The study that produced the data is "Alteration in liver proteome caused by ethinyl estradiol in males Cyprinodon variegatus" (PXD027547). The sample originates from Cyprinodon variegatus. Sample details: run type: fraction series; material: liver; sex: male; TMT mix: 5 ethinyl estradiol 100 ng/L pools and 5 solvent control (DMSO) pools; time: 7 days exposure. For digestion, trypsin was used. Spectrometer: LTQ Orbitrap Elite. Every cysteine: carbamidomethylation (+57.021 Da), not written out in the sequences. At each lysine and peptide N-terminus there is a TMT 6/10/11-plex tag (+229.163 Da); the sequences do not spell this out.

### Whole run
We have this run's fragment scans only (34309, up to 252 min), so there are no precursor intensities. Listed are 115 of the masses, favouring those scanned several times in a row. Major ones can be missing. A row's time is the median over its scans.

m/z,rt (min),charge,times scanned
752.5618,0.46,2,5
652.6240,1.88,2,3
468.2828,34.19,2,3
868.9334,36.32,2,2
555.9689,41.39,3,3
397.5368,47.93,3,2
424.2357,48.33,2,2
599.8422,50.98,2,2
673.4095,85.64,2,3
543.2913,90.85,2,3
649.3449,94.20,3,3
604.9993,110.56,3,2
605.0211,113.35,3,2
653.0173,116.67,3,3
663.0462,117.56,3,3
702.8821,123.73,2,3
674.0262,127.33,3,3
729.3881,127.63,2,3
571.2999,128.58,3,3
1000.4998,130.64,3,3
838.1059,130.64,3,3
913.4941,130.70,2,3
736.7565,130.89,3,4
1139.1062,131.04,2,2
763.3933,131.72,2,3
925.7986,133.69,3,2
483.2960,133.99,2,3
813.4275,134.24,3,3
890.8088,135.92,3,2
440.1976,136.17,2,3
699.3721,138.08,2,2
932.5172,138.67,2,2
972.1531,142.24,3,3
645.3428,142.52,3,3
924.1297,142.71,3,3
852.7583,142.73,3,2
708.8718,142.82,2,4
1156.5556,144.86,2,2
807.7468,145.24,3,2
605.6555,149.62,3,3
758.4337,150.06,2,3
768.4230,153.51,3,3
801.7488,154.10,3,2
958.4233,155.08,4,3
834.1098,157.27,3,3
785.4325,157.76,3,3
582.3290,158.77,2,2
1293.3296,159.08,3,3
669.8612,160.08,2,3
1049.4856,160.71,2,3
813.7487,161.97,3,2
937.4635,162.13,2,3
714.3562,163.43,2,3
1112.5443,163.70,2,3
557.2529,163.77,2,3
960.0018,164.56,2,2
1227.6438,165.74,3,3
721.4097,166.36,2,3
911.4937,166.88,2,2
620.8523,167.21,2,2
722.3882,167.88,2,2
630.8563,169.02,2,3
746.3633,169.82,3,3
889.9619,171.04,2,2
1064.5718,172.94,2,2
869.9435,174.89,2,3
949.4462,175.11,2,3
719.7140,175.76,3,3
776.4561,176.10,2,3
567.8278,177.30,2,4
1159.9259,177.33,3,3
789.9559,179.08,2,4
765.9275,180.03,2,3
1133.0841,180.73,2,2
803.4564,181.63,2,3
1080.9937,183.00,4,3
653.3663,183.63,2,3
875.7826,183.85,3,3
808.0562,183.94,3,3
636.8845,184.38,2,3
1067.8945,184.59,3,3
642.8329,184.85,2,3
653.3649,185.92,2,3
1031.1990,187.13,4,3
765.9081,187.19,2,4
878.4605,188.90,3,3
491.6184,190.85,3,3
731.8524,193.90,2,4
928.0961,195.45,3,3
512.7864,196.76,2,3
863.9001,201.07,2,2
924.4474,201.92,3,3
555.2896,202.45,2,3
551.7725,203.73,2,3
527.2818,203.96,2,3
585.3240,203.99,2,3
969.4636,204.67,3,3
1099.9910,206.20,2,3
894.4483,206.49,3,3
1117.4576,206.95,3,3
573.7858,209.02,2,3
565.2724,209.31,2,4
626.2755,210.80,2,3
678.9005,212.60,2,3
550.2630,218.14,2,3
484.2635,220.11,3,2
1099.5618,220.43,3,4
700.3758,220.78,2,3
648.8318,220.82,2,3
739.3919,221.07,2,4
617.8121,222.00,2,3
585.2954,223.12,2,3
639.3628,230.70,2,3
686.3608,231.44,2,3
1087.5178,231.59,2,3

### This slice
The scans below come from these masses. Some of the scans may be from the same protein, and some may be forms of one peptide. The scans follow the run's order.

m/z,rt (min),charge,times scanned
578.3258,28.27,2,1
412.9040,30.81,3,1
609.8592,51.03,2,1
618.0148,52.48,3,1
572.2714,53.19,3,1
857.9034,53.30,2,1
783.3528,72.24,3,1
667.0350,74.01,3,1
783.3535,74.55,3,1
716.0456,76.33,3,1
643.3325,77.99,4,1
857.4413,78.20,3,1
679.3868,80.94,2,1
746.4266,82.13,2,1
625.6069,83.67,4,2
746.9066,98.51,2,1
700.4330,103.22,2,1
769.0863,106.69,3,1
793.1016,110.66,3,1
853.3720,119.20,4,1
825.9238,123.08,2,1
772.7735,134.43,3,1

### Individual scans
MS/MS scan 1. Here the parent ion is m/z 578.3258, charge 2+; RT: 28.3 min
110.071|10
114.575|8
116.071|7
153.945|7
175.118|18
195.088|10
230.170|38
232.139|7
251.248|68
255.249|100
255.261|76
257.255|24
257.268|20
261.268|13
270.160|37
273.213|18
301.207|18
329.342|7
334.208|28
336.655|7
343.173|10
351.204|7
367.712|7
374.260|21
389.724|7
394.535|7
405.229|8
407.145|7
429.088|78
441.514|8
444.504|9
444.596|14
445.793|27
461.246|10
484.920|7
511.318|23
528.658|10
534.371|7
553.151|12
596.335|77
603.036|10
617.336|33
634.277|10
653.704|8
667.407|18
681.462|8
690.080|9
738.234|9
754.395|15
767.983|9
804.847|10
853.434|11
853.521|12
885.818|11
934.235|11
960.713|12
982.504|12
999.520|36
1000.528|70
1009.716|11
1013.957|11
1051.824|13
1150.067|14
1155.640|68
What it could be: {"ATHGVTQGR": 0.95}
Protein: Heterogeneous nuclear ribonucleoprotein U like 1 (A0A3Q2GG10)
Marked peaks:
ion	m/z
y1	175.12
y2	232.14
y4	461.25
y6	617.34
y7	754.40
b1	301.21
b4	596.34
y3-NH3	343.17
b6-H2O 2+	389.72
a1	273.21
a2	374.26
a3	511.32
precursor	1155.64
Imm-H	110.07
cleaved tag	230.17

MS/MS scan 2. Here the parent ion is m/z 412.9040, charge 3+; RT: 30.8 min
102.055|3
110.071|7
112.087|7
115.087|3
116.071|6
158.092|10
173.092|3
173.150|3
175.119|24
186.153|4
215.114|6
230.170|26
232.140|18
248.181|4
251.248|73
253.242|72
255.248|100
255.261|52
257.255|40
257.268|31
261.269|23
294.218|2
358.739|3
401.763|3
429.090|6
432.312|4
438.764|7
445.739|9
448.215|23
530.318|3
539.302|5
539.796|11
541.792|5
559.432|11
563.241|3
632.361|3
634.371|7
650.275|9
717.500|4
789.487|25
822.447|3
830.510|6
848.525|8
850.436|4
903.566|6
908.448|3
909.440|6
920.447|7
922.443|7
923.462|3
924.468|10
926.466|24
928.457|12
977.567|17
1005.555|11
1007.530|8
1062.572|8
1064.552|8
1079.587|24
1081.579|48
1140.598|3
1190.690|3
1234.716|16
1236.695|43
What it could be: {"KSDSEGR": 0.99}
Protein: Methylmalonyl-CoA mutase, mitochondrial (A0A3Q2CXV4)
Marked peaks:
ion	m/z
y1	175.12
y2	232.14
y4	448.22
y5	563.24
y6	650.28
b1 2+	294.22
b3	789.49
b4 2+	438.76
b5	1005.56
y1-NH3	158.09
y2-NH3	215.11
a1	559.43
a5	977.57
precursor	1236.70
Imm-E	102.06
Imm-R-NH3	112.09
cleaved tag	230.17

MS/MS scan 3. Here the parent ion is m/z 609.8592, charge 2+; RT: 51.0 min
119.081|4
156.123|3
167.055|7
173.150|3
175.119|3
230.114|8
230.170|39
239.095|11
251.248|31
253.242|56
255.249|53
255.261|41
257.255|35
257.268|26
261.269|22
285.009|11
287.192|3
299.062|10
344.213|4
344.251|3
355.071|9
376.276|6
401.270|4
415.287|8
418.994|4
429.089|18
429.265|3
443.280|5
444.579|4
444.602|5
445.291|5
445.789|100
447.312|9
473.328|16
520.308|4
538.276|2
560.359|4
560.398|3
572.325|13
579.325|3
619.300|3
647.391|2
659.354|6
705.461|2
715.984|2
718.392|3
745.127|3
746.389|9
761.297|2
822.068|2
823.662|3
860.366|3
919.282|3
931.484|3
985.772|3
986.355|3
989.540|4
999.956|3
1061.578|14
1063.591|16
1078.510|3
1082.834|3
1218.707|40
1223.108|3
What it could be: {"GGVESSPK": 0.90}
Protein: Transmembrane protein 38B (A0A3Q2ECP9)
Marked peaks:
ion	m/z
y1	376.28
y2	473.33
y3	560.36
y4	647.39
b1	287.19
b2	344.21
b3	443.28
b4	572.33
b5	659.35
b6	746.39
a3	415.29
a6	718.39
precursor	1218.71
cleaved tag	230.17

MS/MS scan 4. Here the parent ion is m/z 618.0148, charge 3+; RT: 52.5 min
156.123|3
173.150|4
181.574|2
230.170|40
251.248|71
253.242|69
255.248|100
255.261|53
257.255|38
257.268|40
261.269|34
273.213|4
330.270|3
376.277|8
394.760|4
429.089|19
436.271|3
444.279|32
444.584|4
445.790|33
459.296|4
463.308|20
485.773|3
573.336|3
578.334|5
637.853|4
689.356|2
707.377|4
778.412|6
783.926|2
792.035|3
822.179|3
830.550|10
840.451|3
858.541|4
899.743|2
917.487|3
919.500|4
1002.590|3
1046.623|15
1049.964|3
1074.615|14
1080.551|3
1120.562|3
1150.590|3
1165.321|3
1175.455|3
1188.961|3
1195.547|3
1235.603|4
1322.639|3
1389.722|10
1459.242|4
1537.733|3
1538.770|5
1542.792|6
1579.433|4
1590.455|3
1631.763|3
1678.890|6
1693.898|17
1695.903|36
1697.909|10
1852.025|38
What it could be: {"AKEASEAEDSK": 0.90}
Protein: Transmembrane protein 38B (A0A3Q2ECP9)
Marked peaks:
ion	m/z
y1	376.28
y2	463.31
y3	578.33
y4	707.38
y5	778.41
b4	858.54
b6	1074.62
b7 2+	573.34
b8 2+	637.85
b9	1389.72
a1	273.21
a4	830.55
a6	1046.62
precursor	1852.03
cleaved tag	230.17

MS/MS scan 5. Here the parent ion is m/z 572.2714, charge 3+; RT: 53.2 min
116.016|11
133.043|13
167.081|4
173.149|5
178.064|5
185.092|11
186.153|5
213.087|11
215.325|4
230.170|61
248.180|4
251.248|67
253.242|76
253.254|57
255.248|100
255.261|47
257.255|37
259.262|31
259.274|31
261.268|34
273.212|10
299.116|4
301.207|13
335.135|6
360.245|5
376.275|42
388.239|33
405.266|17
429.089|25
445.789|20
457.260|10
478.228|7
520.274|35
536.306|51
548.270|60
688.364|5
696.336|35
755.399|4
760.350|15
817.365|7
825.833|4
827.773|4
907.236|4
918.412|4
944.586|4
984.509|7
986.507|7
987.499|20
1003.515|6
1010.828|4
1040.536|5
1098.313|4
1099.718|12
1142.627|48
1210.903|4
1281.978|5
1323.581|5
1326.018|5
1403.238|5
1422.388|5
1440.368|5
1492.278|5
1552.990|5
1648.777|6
What it could be: {"ASCPDGTTCCK": 0.99}
Protein: Granulins domain-containing protein (A0A3Q2D378)
Marked peaks:
ion	m/z
y1	376.28
y2	536.31
y3	696.34
y6 2+	478.23
b1	301.21
b2	388.24
b3	548.27
b5	760.35
b6	817.37
b7	918.41
a1	273.21
a2	360.25
a3	520.27
Imm-C(cam)	133.04
cleaved tag	230.17

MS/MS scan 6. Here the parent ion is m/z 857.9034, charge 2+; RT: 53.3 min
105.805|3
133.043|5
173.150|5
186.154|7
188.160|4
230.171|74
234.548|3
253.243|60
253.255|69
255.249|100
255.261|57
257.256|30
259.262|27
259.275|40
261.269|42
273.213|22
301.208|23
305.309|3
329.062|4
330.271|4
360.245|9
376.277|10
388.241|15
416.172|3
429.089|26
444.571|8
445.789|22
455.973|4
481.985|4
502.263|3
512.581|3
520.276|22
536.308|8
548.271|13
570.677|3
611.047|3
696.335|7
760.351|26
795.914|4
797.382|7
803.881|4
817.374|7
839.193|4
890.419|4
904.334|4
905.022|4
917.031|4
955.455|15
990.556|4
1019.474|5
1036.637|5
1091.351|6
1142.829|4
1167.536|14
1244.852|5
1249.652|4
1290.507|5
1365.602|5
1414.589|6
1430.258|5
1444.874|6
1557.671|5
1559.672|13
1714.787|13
Same neutral mass as scan 5, at another charge and at about the same time. Shared peaks include that scan's b1, b2, b3, b5, b6, y1, y2 and y3.
What it could be: {"ASCPDGTTCCK": 0.99}
Protein: Granulins domain-containing protein (A0A3Q2D378)
Marked peaks:
ion	m/z
y1	376.28
y2	536.31
y3	696.34
y4	797.38
y6	955.46
y8	1167.54
y10	1414.59
b1	301.21
b2	388.24
b3	548.27
b5	760.35
b6	817.37
b8	1019.47
a1	273.21
a2	360.25
a3	520.28
Imm-C(cam)	133.04
cleaved tag	230.17

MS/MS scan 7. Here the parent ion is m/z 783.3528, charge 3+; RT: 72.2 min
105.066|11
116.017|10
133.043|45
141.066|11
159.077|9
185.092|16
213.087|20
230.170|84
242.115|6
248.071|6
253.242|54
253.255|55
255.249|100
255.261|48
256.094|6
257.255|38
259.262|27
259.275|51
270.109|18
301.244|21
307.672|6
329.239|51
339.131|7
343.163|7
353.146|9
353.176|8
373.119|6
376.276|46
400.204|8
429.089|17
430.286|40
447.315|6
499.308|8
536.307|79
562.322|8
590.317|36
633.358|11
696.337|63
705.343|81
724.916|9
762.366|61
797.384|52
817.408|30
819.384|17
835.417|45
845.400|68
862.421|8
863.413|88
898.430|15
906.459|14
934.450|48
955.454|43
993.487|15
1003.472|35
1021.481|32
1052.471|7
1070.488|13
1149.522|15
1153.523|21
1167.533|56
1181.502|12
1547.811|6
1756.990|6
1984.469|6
Compared with scan 5, the neutral mass is about 633.24 Da heavier. The peaks in common include that scan's y1, y2 and y3. Shifted by that mass: scan 5's b1 to 934.45 (b7 here), b2 to 1021.48 (b8 here), b3 to 1181.50 (b9 here).
What it could be: {"VTCDGTASCPDGTTCCK": 0.99}
Protein: Granulins domain-containing protein (A0A3Q2D378)
Marked peaks:
ion	m/z
y1	376.28
y2	536.31
y3	696.34
y4	797.38
y5	898.43
y6	955.45
y7	1070.49
y8	1167.53
b1	329.24
b2	430.29
b3	590.32
b4	705.34
b5	762.37
b6	863.41
b7	934.45
b8	1021.48
b9	1181.50
y7-H2O	1052.47
y8-H2O	1149.52
b6-H2O	845.40
b8-H2O	1003.47
a1	301.24
a3	562.32
a6	835.42
a7	906.46
a8	993.49
a9	1153.52
GT-H2O internal	141.07
GT internal	159.08
PD-CO internal	185.09
PD internal	213.09
SC internal	248.07
PDG internal	270.11
CPD internal	373.12
Imm-C(cam)	133.04
cleaved tag	230.17

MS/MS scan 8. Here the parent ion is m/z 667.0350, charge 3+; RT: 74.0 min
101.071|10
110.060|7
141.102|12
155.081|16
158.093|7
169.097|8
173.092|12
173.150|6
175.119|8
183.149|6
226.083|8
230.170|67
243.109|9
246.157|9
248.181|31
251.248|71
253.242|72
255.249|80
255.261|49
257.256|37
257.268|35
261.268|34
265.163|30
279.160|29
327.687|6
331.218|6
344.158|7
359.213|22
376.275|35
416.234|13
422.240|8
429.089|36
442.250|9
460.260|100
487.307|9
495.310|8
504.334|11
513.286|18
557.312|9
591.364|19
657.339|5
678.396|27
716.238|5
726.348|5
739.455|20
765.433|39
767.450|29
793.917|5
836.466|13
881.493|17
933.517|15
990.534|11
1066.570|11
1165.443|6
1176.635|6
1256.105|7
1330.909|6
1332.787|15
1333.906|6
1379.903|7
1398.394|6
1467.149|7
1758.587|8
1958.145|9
What it could be: {"ETPPINQGPASSSQK": 0.99}
Protein: Catenin (cadherin-associated protein), delta 1 (A0A3Q2DMM1)
Marked peaks:
ion	m/z
y1	376.28
y2	504.33
y3	591.36
y4	678.40
y5	765.43
y6	836.47
y7	933.52
y8	990.53
b1	359.21
b2	460.26
b3	557.31
b5	767.45
b6	881.49
b8	1066.57
y2-NH3	487.31
b2-H2O	442.25
a1	331.22
a5	739.46
PPIN internal	422.24
Imm-Q	101.07
cleaved tag	230.17

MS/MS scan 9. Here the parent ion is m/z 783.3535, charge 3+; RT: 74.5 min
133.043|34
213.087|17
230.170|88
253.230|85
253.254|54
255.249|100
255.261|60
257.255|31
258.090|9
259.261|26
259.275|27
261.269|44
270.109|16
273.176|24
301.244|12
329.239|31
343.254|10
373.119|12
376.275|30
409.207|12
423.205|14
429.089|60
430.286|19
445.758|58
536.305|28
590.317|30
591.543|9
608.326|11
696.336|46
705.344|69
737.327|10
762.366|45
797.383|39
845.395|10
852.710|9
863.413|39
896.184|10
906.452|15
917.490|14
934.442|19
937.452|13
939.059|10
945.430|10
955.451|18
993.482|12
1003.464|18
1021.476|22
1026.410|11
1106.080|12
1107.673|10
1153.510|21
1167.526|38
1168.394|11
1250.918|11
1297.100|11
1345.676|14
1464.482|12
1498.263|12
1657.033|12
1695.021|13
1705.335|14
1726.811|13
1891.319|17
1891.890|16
The same precursor as scan 7, but 2 min later. Recurring here: scan 7's b7, b8, y1, y2, y3, y4, y6 and y8.
What it could be: {"VTCDGTASCPDGTTCCK": 0.99}
Protein: Granulins domain-containing protein (A0A3Q2D378)
Marked peaks:
ion	m/z
y1	376.28
y2	536.31
y3	696.34
y4	797.38
y6	955.45
y8	1167.53
b1	329.24
b2	430.29
b3	590.32
b4	705.34
b5	762.37
b6	863.41
b7	934.44
b8	1021.48
y6-H2O	937.45
b6-H2O	845.40
b8-H2O	1003.46
a1	301.24
a7	906.45
a8	993.48
PDG internal	270.11
CPD internal	373.12
Imm-C(cam)	133.04
cleaved tag	230.17

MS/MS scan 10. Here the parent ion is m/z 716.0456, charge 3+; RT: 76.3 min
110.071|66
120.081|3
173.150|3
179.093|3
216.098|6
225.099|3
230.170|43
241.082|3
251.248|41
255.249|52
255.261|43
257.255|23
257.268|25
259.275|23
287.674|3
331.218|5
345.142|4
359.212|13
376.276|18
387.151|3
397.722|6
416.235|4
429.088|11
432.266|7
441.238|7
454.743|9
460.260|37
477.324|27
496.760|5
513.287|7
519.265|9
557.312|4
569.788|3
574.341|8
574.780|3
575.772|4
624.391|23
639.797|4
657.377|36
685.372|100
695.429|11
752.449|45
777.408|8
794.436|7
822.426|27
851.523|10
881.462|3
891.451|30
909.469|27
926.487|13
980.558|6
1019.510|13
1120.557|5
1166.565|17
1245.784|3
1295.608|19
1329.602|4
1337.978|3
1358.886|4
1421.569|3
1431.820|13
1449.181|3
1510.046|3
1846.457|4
What it could be: {"ETPQHSQEEVGAFTK": 0.99}
Protein: Ubiquinol-cytochrome c reductase complex assembly factor 1 (A0A3Q2G1V7)
Marked peaks:
ion	m/z
y1	376.28
y2	477.32
y3	624.39
y4	695.43
y5	752.45
y6	851.52
y7	980.56
b1	359.21
b2	460.26
b3	557.31
b4	685.37
b5	822.43
b6	909.47
b7 2+	519.27
b8	1166.57
b9	1295.61
b6-H2O	891.45
b7-H2O	1019.51
b8-H2O 2+	574.78
b9-NH3 2+	639.80
a1	331.22
a2	432.27
a4	657.38
a5	794.44
SQ internal	216.10
HS internal	225.10
SQE internal	345.14
QEE internal	387.15
Imm-H	110.07
Imm-F	120.08
cleaved tag	230.17

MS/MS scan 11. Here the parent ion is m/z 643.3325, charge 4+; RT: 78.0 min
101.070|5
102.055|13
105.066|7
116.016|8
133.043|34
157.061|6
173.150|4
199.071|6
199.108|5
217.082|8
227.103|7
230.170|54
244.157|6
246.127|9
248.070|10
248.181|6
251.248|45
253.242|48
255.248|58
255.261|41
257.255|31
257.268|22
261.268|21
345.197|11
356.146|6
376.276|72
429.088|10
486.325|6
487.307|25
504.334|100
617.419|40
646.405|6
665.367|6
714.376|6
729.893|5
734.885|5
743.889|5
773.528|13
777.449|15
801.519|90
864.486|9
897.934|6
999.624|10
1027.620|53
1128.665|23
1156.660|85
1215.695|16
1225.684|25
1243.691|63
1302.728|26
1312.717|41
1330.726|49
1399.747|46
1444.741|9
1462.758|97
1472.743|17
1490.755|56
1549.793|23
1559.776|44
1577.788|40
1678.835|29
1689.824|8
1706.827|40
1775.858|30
What it could be: {"DVKPEESSCSESCLQK": 0.99}
Protein: Mitochondrial import inner membrane translocase subunit (A0A3Q2CLT9)
Marked peaks:
ion	m/z
y1	376.28
y2	504.33
y3	617.42
y4	777.45
y5	864.49
b1	345.20
b3	801.52
b5	1027.62
b6	1156.66
b7	1243.69
b8	1330.73
b9	1490.76
b10	1577.79
b11	1706.83
y2-H2O	486.33
y2-NH3	487.31
y2-NH3 2+	244.16
b7-H2O	1225.68
b8-H2O	1312.72
b9-H2O	1472.74
b10-H2O	1559.78
b12-H2O	1775.86
a3	773.53
a5	999.62
a6	1128.67
a7	1215.70
a8	1302.73
a9	1462.76
a10	1549.79
a11	1678.84
ES-H2O internal	199.07
PE-CO internal	199.11
ES internal	217.08
PE internal	227.10
SC internal	248.07
PEE internal	356.15
Imm-Q	101.07
Imm-E	102.06
Imm-C(cam)	133.04
cleaved tag	230.17

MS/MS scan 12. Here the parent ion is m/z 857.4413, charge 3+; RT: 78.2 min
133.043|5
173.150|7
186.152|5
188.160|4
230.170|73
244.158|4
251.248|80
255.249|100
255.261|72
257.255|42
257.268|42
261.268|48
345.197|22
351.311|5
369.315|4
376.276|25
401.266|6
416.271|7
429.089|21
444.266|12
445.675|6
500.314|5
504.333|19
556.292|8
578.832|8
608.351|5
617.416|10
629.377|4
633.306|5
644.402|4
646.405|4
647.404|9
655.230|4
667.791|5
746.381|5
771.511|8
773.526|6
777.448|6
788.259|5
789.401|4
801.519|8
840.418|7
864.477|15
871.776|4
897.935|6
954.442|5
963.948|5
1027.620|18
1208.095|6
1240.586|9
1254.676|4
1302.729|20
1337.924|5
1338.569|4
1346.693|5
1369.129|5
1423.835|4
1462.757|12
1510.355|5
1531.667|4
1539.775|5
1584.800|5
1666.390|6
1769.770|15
Same neutral mass as scan 11, in a different charge state and at about the same time. Shared peaks include that scan's b1, b3, b5, y1, y2, y3, y4 and y5.
What it could be: {"DVKPEESSCSESCLQK": 0.99}
Protein: Mitochondrial import inner membrane translocase subunit (A0A3Q2CLT9)
Marked peaks:
ion	m/z
y1	376.28
y2	504.33
y3	617.42
y4	777.45
y5	864.48
y8	1240.59
y13	1769.77
b1	345.20
b2	444.27
b3	801.52
b3 2+	401.27
b5	1027.62
b6 2+	578.83
b10 2+	789.40
y2-NH3 2+	244.16
a2	416.27
a3	773.53
Imm-C(cam)	133.04
cleaved tag	230.17

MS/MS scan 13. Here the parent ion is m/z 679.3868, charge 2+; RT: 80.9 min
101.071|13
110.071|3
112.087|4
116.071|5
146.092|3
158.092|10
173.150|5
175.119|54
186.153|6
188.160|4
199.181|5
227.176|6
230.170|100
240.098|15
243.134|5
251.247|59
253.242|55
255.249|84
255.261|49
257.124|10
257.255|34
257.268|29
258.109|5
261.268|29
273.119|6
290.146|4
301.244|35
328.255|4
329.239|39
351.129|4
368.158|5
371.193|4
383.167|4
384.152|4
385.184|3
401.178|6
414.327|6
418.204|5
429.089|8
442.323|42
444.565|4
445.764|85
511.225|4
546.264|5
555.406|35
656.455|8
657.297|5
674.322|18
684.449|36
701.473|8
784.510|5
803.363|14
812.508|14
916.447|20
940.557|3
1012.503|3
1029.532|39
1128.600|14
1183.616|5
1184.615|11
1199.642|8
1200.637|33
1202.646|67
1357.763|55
What it could be: {"VLLEQQQDR": 0.99}
Protein: DNA-damage inducible protein 2 (A0A3Q2DE73)
Marked peaks:
ion	m/z
y1	175.12
y2	290.15
y3	418.20
y4	546.26
y5	674.32
y6	803.36
y7	916.45
y8	1029.53
b1	329.24
b2	442.32
b3	555.41
b4	684.45
b5	812.51
y1-NH3	158.09
y2-NH3	273.12
y3-NH3	401.18
y5-NH3	657.30
y8-NH3	1012.50
a1	301.24
a2	414.33
a4	656.46
a5	784.51
precursor	1357.76
LEQ internal	371.19
QQQ internal	385.18
Imm-Q	101.07
Imm-R-NH3	112.09
cleaved tag	230.17

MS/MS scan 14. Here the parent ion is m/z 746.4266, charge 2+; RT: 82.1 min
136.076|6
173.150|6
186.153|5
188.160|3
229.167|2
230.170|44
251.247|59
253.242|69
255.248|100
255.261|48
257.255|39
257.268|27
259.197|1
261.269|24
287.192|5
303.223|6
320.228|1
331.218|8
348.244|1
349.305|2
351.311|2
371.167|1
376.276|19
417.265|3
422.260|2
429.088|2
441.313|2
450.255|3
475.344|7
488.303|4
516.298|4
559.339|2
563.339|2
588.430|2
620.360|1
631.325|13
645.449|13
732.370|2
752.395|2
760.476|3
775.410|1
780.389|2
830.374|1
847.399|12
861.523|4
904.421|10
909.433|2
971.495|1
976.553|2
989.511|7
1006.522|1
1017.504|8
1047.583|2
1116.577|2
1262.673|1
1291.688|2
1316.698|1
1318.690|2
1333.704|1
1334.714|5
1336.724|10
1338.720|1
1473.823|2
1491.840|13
What it could be: {"TNADTDGLVK": 0.99}
Protein: Dihydrolipoyl dehydrogenase (A0A3Q2GGT5)
Marked peaks:
ion	m/z
y1	376.28
y2	475.34
y3	588.43
y4	645.45
y5	760.48
y6	861.52
y7	976.55
y8	1047.58
b1	331.22
b3	516.30
b4	631.33
b5	732.37
b6	847.40
b7	904.42
b8	1017.50
b9	1116.58
y6-H2O 2+	422.26
b6-NH3	830.37
a1	303.22
a2	417.27
a3	488.30
a8	989.51
precursor	1491.84
cleaved tag	230.17
Another precursor seems to contribute: GYLGCEYRPSESTEK (3+), giving b2 450.26, b3 563.34, b4 620.36, b5 780.39, b6 909.43, y7 1006.52

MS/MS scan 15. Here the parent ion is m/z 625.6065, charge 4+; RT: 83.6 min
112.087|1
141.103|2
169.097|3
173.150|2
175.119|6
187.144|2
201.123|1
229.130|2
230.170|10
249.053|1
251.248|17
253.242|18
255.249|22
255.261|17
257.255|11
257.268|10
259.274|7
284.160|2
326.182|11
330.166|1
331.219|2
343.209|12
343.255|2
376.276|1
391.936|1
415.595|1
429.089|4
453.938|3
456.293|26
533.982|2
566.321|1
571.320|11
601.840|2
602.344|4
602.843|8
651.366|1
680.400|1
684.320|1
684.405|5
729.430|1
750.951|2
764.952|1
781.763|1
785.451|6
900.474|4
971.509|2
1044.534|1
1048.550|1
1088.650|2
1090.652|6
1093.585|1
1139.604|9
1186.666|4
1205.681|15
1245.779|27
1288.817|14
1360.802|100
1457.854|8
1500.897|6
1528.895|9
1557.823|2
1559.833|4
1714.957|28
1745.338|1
What it could be: {"GKKEDDPAADTIDIPAR": 0.99}
Protein: Catenin (cadherin-associated protein), delta 1 (A0A3Q2DMM1)
Marked peaks:
ion	m/z
y1	175.12
y3	343.21
y4	456.29
y5	571.32
y6	684.41
y7	785.45
y8	900.47
y9	971.51
y11	1139.60
b5	1245.78
b6	1360.80
b7	1457.85
b7 2+	729.43
b8	1528.90
b8 2+	764.95
b9 3+	533.98
b10	1714.96
y2-NH3	229.13
y3-NH3	326.18
a8	1500.90
PA-CO internal	141.10
PA internal	169.10
DTI internal	330.17
Imm-R-NH3	112.09
cleaved tag	230.17

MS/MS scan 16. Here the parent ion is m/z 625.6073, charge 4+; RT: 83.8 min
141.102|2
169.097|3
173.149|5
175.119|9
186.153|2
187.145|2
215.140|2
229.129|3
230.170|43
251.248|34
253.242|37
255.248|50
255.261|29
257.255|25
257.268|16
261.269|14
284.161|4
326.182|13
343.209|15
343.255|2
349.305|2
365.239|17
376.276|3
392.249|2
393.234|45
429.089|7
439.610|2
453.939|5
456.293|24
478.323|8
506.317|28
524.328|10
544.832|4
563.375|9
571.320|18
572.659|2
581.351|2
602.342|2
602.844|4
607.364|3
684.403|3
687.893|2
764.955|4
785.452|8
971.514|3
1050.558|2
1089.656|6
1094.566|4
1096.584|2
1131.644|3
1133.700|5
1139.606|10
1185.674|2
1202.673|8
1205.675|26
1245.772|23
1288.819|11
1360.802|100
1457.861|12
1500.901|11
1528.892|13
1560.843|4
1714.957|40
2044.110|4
The same precursor as scan 15 and at about the same time. The peaks in common include that scan's y1, y3, y4, y5, y6, y7, y9 and y11.
What it could be: {"GKKEDDPAADTIDIPAR": 0.99}
Protein: Catenin (cadherin-associated protein), delta 1 (A0A3Q2DMM1)
Marked peaks:
ion	m/z
y1	175.12
y3	343.21
y4	456.29
y5	571.32
y6	684.40
y7	785.45
y7 2+	393.23
y9	971.51
y11	1139.61
b5	1245.77
b6	1360.80
b7	1457.86
b8	1528.89
b8 2+	764.96
b10	1714.96
b13	2044.11
y2-NH3	229.13
y3-NH3	326.18
a8	1500.90
PA-CO internal	141.10
PA internal	169.10
TI-CO internal	187.15
TI internal	215.14
cleaved tag	230.17

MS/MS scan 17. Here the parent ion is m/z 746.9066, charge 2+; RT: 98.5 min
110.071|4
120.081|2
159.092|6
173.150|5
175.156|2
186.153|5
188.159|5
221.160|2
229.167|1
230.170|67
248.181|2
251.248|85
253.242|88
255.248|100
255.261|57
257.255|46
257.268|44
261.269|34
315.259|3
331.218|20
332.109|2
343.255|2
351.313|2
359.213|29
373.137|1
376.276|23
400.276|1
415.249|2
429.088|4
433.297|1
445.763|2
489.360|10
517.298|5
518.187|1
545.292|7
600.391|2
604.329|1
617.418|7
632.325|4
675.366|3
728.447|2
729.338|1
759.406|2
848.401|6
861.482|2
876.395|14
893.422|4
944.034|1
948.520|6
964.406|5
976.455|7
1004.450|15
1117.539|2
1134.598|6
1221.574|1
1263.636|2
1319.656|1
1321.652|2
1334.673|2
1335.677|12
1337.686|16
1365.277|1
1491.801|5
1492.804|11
What it could be: {"EWSDEQLK": 0.99}
Protein: peptidylprolyl isomerase (A0A3Q2E8D5)
Marked peaks:
ion	m/z
y1	376.28
y2	489.36
y3	617.42
y5	861.48
y6	948.52
y7	1134.60
b1	359.21
b2	545.29
b3	632.33
b5	876.40
b6	1004.45
b7	1117.54
y3-NH3	600.39
y4-H2O	728.45
b4-H2O	729.34
a1	331.22
a2	517.30
a3	604.33
a5	848.40
a6	976.46
precursor	1492.80
Imm-W	159.09
cleaved tag	230.17

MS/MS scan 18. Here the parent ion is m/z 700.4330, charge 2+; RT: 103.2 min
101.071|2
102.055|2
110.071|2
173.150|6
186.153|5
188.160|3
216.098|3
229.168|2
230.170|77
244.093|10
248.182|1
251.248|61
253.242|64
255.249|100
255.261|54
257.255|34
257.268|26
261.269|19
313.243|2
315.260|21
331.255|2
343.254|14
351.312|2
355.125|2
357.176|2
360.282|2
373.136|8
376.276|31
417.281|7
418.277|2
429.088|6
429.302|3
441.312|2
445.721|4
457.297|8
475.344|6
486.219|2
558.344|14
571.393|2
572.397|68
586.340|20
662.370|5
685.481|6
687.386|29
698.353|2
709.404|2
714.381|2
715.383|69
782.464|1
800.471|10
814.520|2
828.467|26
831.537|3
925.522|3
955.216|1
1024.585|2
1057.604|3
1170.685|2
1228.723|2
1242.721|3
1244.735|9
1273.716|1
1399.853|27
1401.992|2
What it could be: {"INEEIPVK": 0.99}
Protein: Heterogeneous nuclear ribonucleoprotein U like 1 (A0A3Q2GG10)
Marked peaks:
ion	m/z
y1	376.28
y2	475.34
y3	572.40
y4	685.48
y5	814.52
y7	1057.60
b1	343.25
b2	457.30
b3	586.34
b4	715.38
b5	828.47
b6	925.52
b7	1024.59
b4-NH3	698.35
a1	315.26
a2	429.30
a3	558.34
a4	687.39
a5	800.47
precursor	1399.85
NEE-H2O internal	355.13
NEE internal	373.14
NEEI internal	486.22
Imm-E	102.06
cleaved tag	230.17

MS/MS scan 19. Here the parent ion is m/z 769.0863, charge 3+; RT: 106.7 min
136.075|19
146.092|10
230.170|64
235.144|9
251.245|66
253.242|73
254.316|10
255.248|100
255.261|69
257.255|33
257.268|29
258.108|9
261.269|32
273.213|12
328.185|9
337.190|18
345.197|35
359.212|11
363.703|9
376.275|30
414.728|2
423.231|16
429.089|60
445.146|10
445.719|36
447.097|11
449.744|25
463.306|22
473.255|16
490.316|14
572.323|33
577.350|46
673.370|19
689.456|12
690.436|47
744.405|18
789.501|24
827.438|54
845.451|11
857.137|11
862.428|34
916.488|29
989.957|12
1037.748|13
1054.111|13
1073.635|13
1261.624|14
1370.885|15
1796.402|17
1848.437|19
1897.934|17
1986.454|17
What it could be: {"N(+0.98)QVTATAADGTQQVINSK": 0.99}
Protein: Dihydrolipoyl dehydrogenase (A0A3Q2GGT5)
Marked peaks:
ion	m/z
y1	376.28
y2	463.31
y3	577.35
y4	690.44
y5	789.50
b1	345.20
b2	473.26
b3	572.32
b4	673.37
b5	744.41
b6	845.45
b7	916.49
b6-H2O	827.44
AAD internal	258.11
cleaved tag	230.17

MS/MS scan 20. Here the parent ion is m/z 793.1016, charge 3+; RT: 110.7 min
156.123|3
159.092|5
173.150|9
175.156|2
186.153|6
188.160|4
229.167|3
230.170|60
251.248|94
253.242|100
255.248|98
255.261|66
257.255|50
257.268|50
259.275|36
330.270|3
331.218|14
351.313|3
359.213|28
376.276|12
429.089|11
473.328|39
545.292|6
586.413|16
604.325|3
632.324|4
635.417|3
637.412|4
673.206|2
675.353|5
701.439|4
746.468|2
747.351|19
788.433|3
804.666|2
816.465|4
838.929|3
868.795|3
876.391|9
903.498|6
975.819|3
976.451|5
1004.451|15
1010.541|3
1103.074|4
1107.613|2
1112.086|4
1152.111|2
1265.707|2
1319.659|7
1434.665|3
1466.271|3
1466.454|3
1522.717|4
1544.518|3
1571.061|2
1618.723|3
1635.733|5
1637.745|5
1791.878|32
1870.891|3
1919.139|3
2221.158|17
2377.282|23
Compared with scan 17, the neutral mass is about 884.48 Da heavier. The peaks in common include that scan's b1, b2, b3, b5, b6 and y1.
What it could be: {"EWSDEQLKSDDLPK": 0.99}
Protein: peptidylprolyl isomerase (A0A3Q2E8D5)
Marked peaks:
ion	m/z
y1	376.28
y2	473.33
y3	586.41
y4	701.44
y5	816.47
y6	903.50
b1	359.21
b2	545.29
b3	632.32
b4	747.35
b5	876.39
b6	1004.45
b10 2+	838.93
b11	1791.88
a1	331.22
a3	604.33
a6	976.45
precursor	2377.28
KSDD internal	675.35
Imm-W	159.09
cleaved tag	230.17

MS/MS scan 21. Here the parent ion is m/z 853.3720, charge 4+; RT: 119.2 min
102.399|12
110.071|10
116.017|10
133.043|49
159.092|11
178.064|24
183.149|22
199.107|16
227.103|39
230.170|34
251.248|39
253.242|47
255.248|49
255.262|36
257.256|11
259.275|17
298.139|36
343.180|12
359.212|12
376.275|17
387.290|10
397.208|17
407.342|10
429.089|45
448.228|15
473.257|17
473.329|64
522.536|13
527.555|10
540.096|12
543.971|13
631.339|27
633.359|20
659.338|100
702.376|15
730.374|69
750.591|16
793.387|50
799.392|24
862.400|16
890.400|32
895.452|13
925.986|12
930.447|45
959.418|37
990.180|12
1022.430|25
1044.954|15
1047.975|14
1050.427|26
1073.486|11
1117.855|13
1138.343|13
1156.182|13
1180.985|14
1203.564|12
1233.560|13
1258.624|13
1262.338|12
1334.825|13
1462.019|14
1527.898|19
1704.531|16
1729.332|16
What it could be: {"EGGWACCPLPEAVCCEDFIHCCPK": 0.90}
Protein: Granulins domain-containing protein (A0A3Q2D378)
Marked peaks:
ion	m/z
y1	376.28
y2	473.33
y3	633.36
y4	793.39
y5	930.45
b1	359.21
b3	473.26
b4	659.34
b5	730.37
b6	890.40
b7	1050.43
a4	631.34
a5	702.38
PEA internal	298.14
PEAV internal	397.21
Imm-H	110.07
Imm-C(cam)	133.04
Imm-W	159.09
cleaved tag	230.17

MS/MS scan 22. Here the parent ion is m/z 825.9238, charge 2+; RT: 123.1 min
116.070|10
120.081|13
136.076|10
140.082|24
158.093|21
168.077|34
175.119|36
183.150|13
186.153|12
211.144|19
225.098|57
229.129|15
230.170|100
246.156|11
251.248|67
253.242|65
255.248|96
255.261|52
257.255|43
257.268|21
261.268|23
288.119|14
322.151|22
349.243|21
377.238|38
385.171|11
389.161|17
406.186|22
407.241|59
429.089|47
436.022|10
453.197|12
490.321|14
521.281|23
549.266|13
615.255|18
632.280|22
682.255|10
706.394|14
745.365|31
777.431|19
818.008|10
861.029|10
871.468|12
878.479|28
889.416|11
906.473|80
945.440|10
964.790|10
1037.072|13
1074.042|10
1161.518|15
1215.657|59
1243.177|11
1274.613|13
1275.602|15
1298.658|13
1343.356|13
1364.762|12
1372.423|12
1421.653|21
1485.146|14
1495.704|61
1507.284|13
What it could be: {"FLSEAELPECAR": 0.99}
Protein: DNA-damage inducible protein 2 (A0A3Q2DE73)
Marked peaks:
ion	m/z
y1	175.12
y2	246.16
y3	406.19
y5	632.28
y6	745.37
y8	945.44
y10	1161.52
y11	1274.61
b1	377.24
b2	490.32
b4	706.39
b5	777.43
b6	906.47
y1-NH3	158.09
y2-NH3	229.13
y3-NH3	389.16
y5-NH3	615.26
a1	349.24
a6	878.48
SEA internal	288.12
Imm-F	120.08
cleaved tag	230.17

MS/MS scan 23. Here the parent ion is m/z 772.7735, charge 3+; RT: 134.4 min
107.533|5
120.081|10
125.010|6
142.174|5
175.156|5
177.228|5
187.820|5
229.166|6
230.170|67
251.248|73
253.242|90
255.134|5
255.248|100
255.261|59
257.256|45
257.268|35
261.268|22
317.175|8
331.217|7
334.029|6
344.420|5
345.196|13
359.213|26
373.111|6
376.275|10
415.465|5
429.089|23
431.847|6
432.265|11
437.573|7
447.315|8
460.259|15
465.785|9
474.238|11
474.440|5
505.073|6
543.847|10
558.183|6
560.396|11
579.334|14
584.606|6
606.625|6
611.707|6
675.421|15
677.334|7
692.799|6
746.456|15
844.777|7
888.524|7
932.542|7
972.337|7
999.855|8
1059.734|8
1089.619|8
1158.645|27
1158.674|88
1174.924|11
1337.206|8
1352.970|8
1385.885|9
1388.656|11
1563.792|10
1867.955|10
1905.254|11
What it could be: {"DEVKLDPEWADLAK": 0.99}
Protein: Methylmalonyl-CoA mutase, mitochondrial (A0A3Q2CXV4)
Marked peaks:
ion	m/z
y1	376.28
y2	447.32
y3	560.40
y4	675.42
y5	746.46
y6	932.54
b1	345.20
b2	474.24
b4 2+	465.79
b6	1158.67
cleaved tag	230.17

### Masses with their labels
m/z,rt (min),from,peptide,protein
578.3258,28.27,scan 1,ATHGVTQGR,Heterogeneous nuclear ribonucleoprotein U like 1 (A0A3Q2GG10)
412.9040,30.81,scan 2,KSDSEGR,"Methylmalonyl-CoA mutase, mitochondrial (A0A3Q2CXV4)"
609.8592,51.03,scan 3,GGVESSPK,Transmembrane protein 38B (A0A3Q2ECP9)
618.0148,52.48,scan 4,AKEASEAEDSK,Transmembrane protein 38B (A0A3Q2ECP9)
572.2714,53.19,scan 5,ASCPDGTTCCK,Granulins domain-containing protein (A0A3Q2D378)
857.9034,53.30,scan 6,ASCPDGTTCCK,Granulins domain-containing protein (A0A3Q2D378)
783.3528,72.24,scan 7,VTCDGTASCPDGTTCCK,Granulins domain-containing protein (A0A3Q2D378)
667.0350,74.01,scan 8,ETPPINQGPASSSQK,"Catenin (cadherin-associated protein), delta 1 (A0A3Q2DMM1)"
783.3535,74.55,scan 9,VTCDGTASCPDGTTCCK,Granulins domain-containing protein (A0A3Q2D378)
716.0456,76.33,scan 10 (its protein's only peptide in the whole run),ETPQHSQEEVGAFTK,Ubiquinol-cytochrome c reductase complex assembly factor 1 (A0A3Q2G1V7) (rests on one peptide)
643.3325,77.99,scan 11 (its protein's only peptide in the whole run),DVKPEESSCSESCLQK,Mitochondrial import inner membrane translocase subunit (A0A3Q2CLT9) (rests on one peptide)
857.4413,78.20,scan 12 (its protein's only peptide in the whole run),DVKPEESSCSESCLQK,Mitochondrial import inner membrane translocase subunit (A0A3Q2CLT9) (rests on one peptide)
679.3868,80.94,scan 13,VLLEQQQDR,DNA-damage inducible protein 2 (A0A3Q2DE73)
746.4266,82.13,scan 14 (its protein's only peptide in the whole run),TNADTDGLVK,Dihydrolipoyl dehydrogenase (A0A3Q2GGT5) (rests on one peptide)
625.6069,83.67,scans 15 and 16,GKKEDDPAADTIDIPAR,"Catenin (cadherin-associated protein), delta 1 (A0A3Q2DMM1)"
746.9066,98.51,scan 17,EWSDEQLK,peptidylprolyl isomerase (A0A3Q2E8D5)
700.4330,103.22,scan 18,INEEIPVK,Heterogeneous nuclear ribonucleoprotein U like 1 (A0A3Q2GG10)
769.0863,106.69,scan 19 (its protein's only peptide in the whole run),N(+0.98)QVTATAADGTQQVINSK,Dihydrolipoyl dehydrogenase (A0A3Q2GGT5) (rests on one peptide)
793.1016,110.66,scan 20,EWSDEQLKSDDLPK,peptidylprolyl isomerase (A0A3Q2E8D5)
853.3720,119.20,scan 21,EGGWACCPLPEAVCCEDFIHCCPK,Granulins domain-containing protein (A0A3Q2D378)
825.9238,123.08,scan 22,FLSEAELPECAR,DNA-damage inducible protein 2 (A0A3Q2DE73)
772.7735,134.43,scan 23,DEVKLDPEWADLAK,"Methylmalonyl-CoA mutase, mitochondrial (A0A3Q2CXV4)"

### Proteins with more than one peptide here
- Scans 1 and 18: 2 peptides of Heterogeneous nuclear ribonucleoprotein U like 1 (A0A3Q2GG10). These scans cover residues 164-172 and 179-186 of its 717 residues.
- Scans 2 and 23: 2 peptides of Methylmalonyl-CoA mutase, mitochondrial (A0A3Q2CXV4). These scans cover residues 39-52 and 79-85 of its 754 residues.
- Scans 3 and 4: 2 peptides of Transmembrane protein 38B (A0A3Q2ECP9). These scans cover residues 300-318 of its 321 residues.
- Scans 5, 6, 7, 9 and 21: 3 peptides of Granulins domain-containing protein (A0A3Q2D378). These scans cover residues 4-20 and 23-46 of its 77 residues.
- Scans 8, 15 and 16: 2 peptides of Catenin (cadherin-associated protein), delta 1 (A0A3Q2DMM1). These scans cover residues 593-607 and 624-640 of its 929 residues.
- Scans 13 and 22: 2 peptides of DNA-damage inducible protein 2 (A0A3Q2DE73). These scans cover residues 190-198 and 368-379 of its 414 residues.
- Scans 14 and 19: 2 peptides of Dihydrolipoyl dehydrogenase (A0A3Q2GGT5). These scans cover residues 159-176 and 430-439 of its 508 residues.
- Scans 17 and 20: 2 peptides of peptidylprolyl isomerase (A0A3Q2E8D5). These scans cover residues 8-21 of its 221 residues.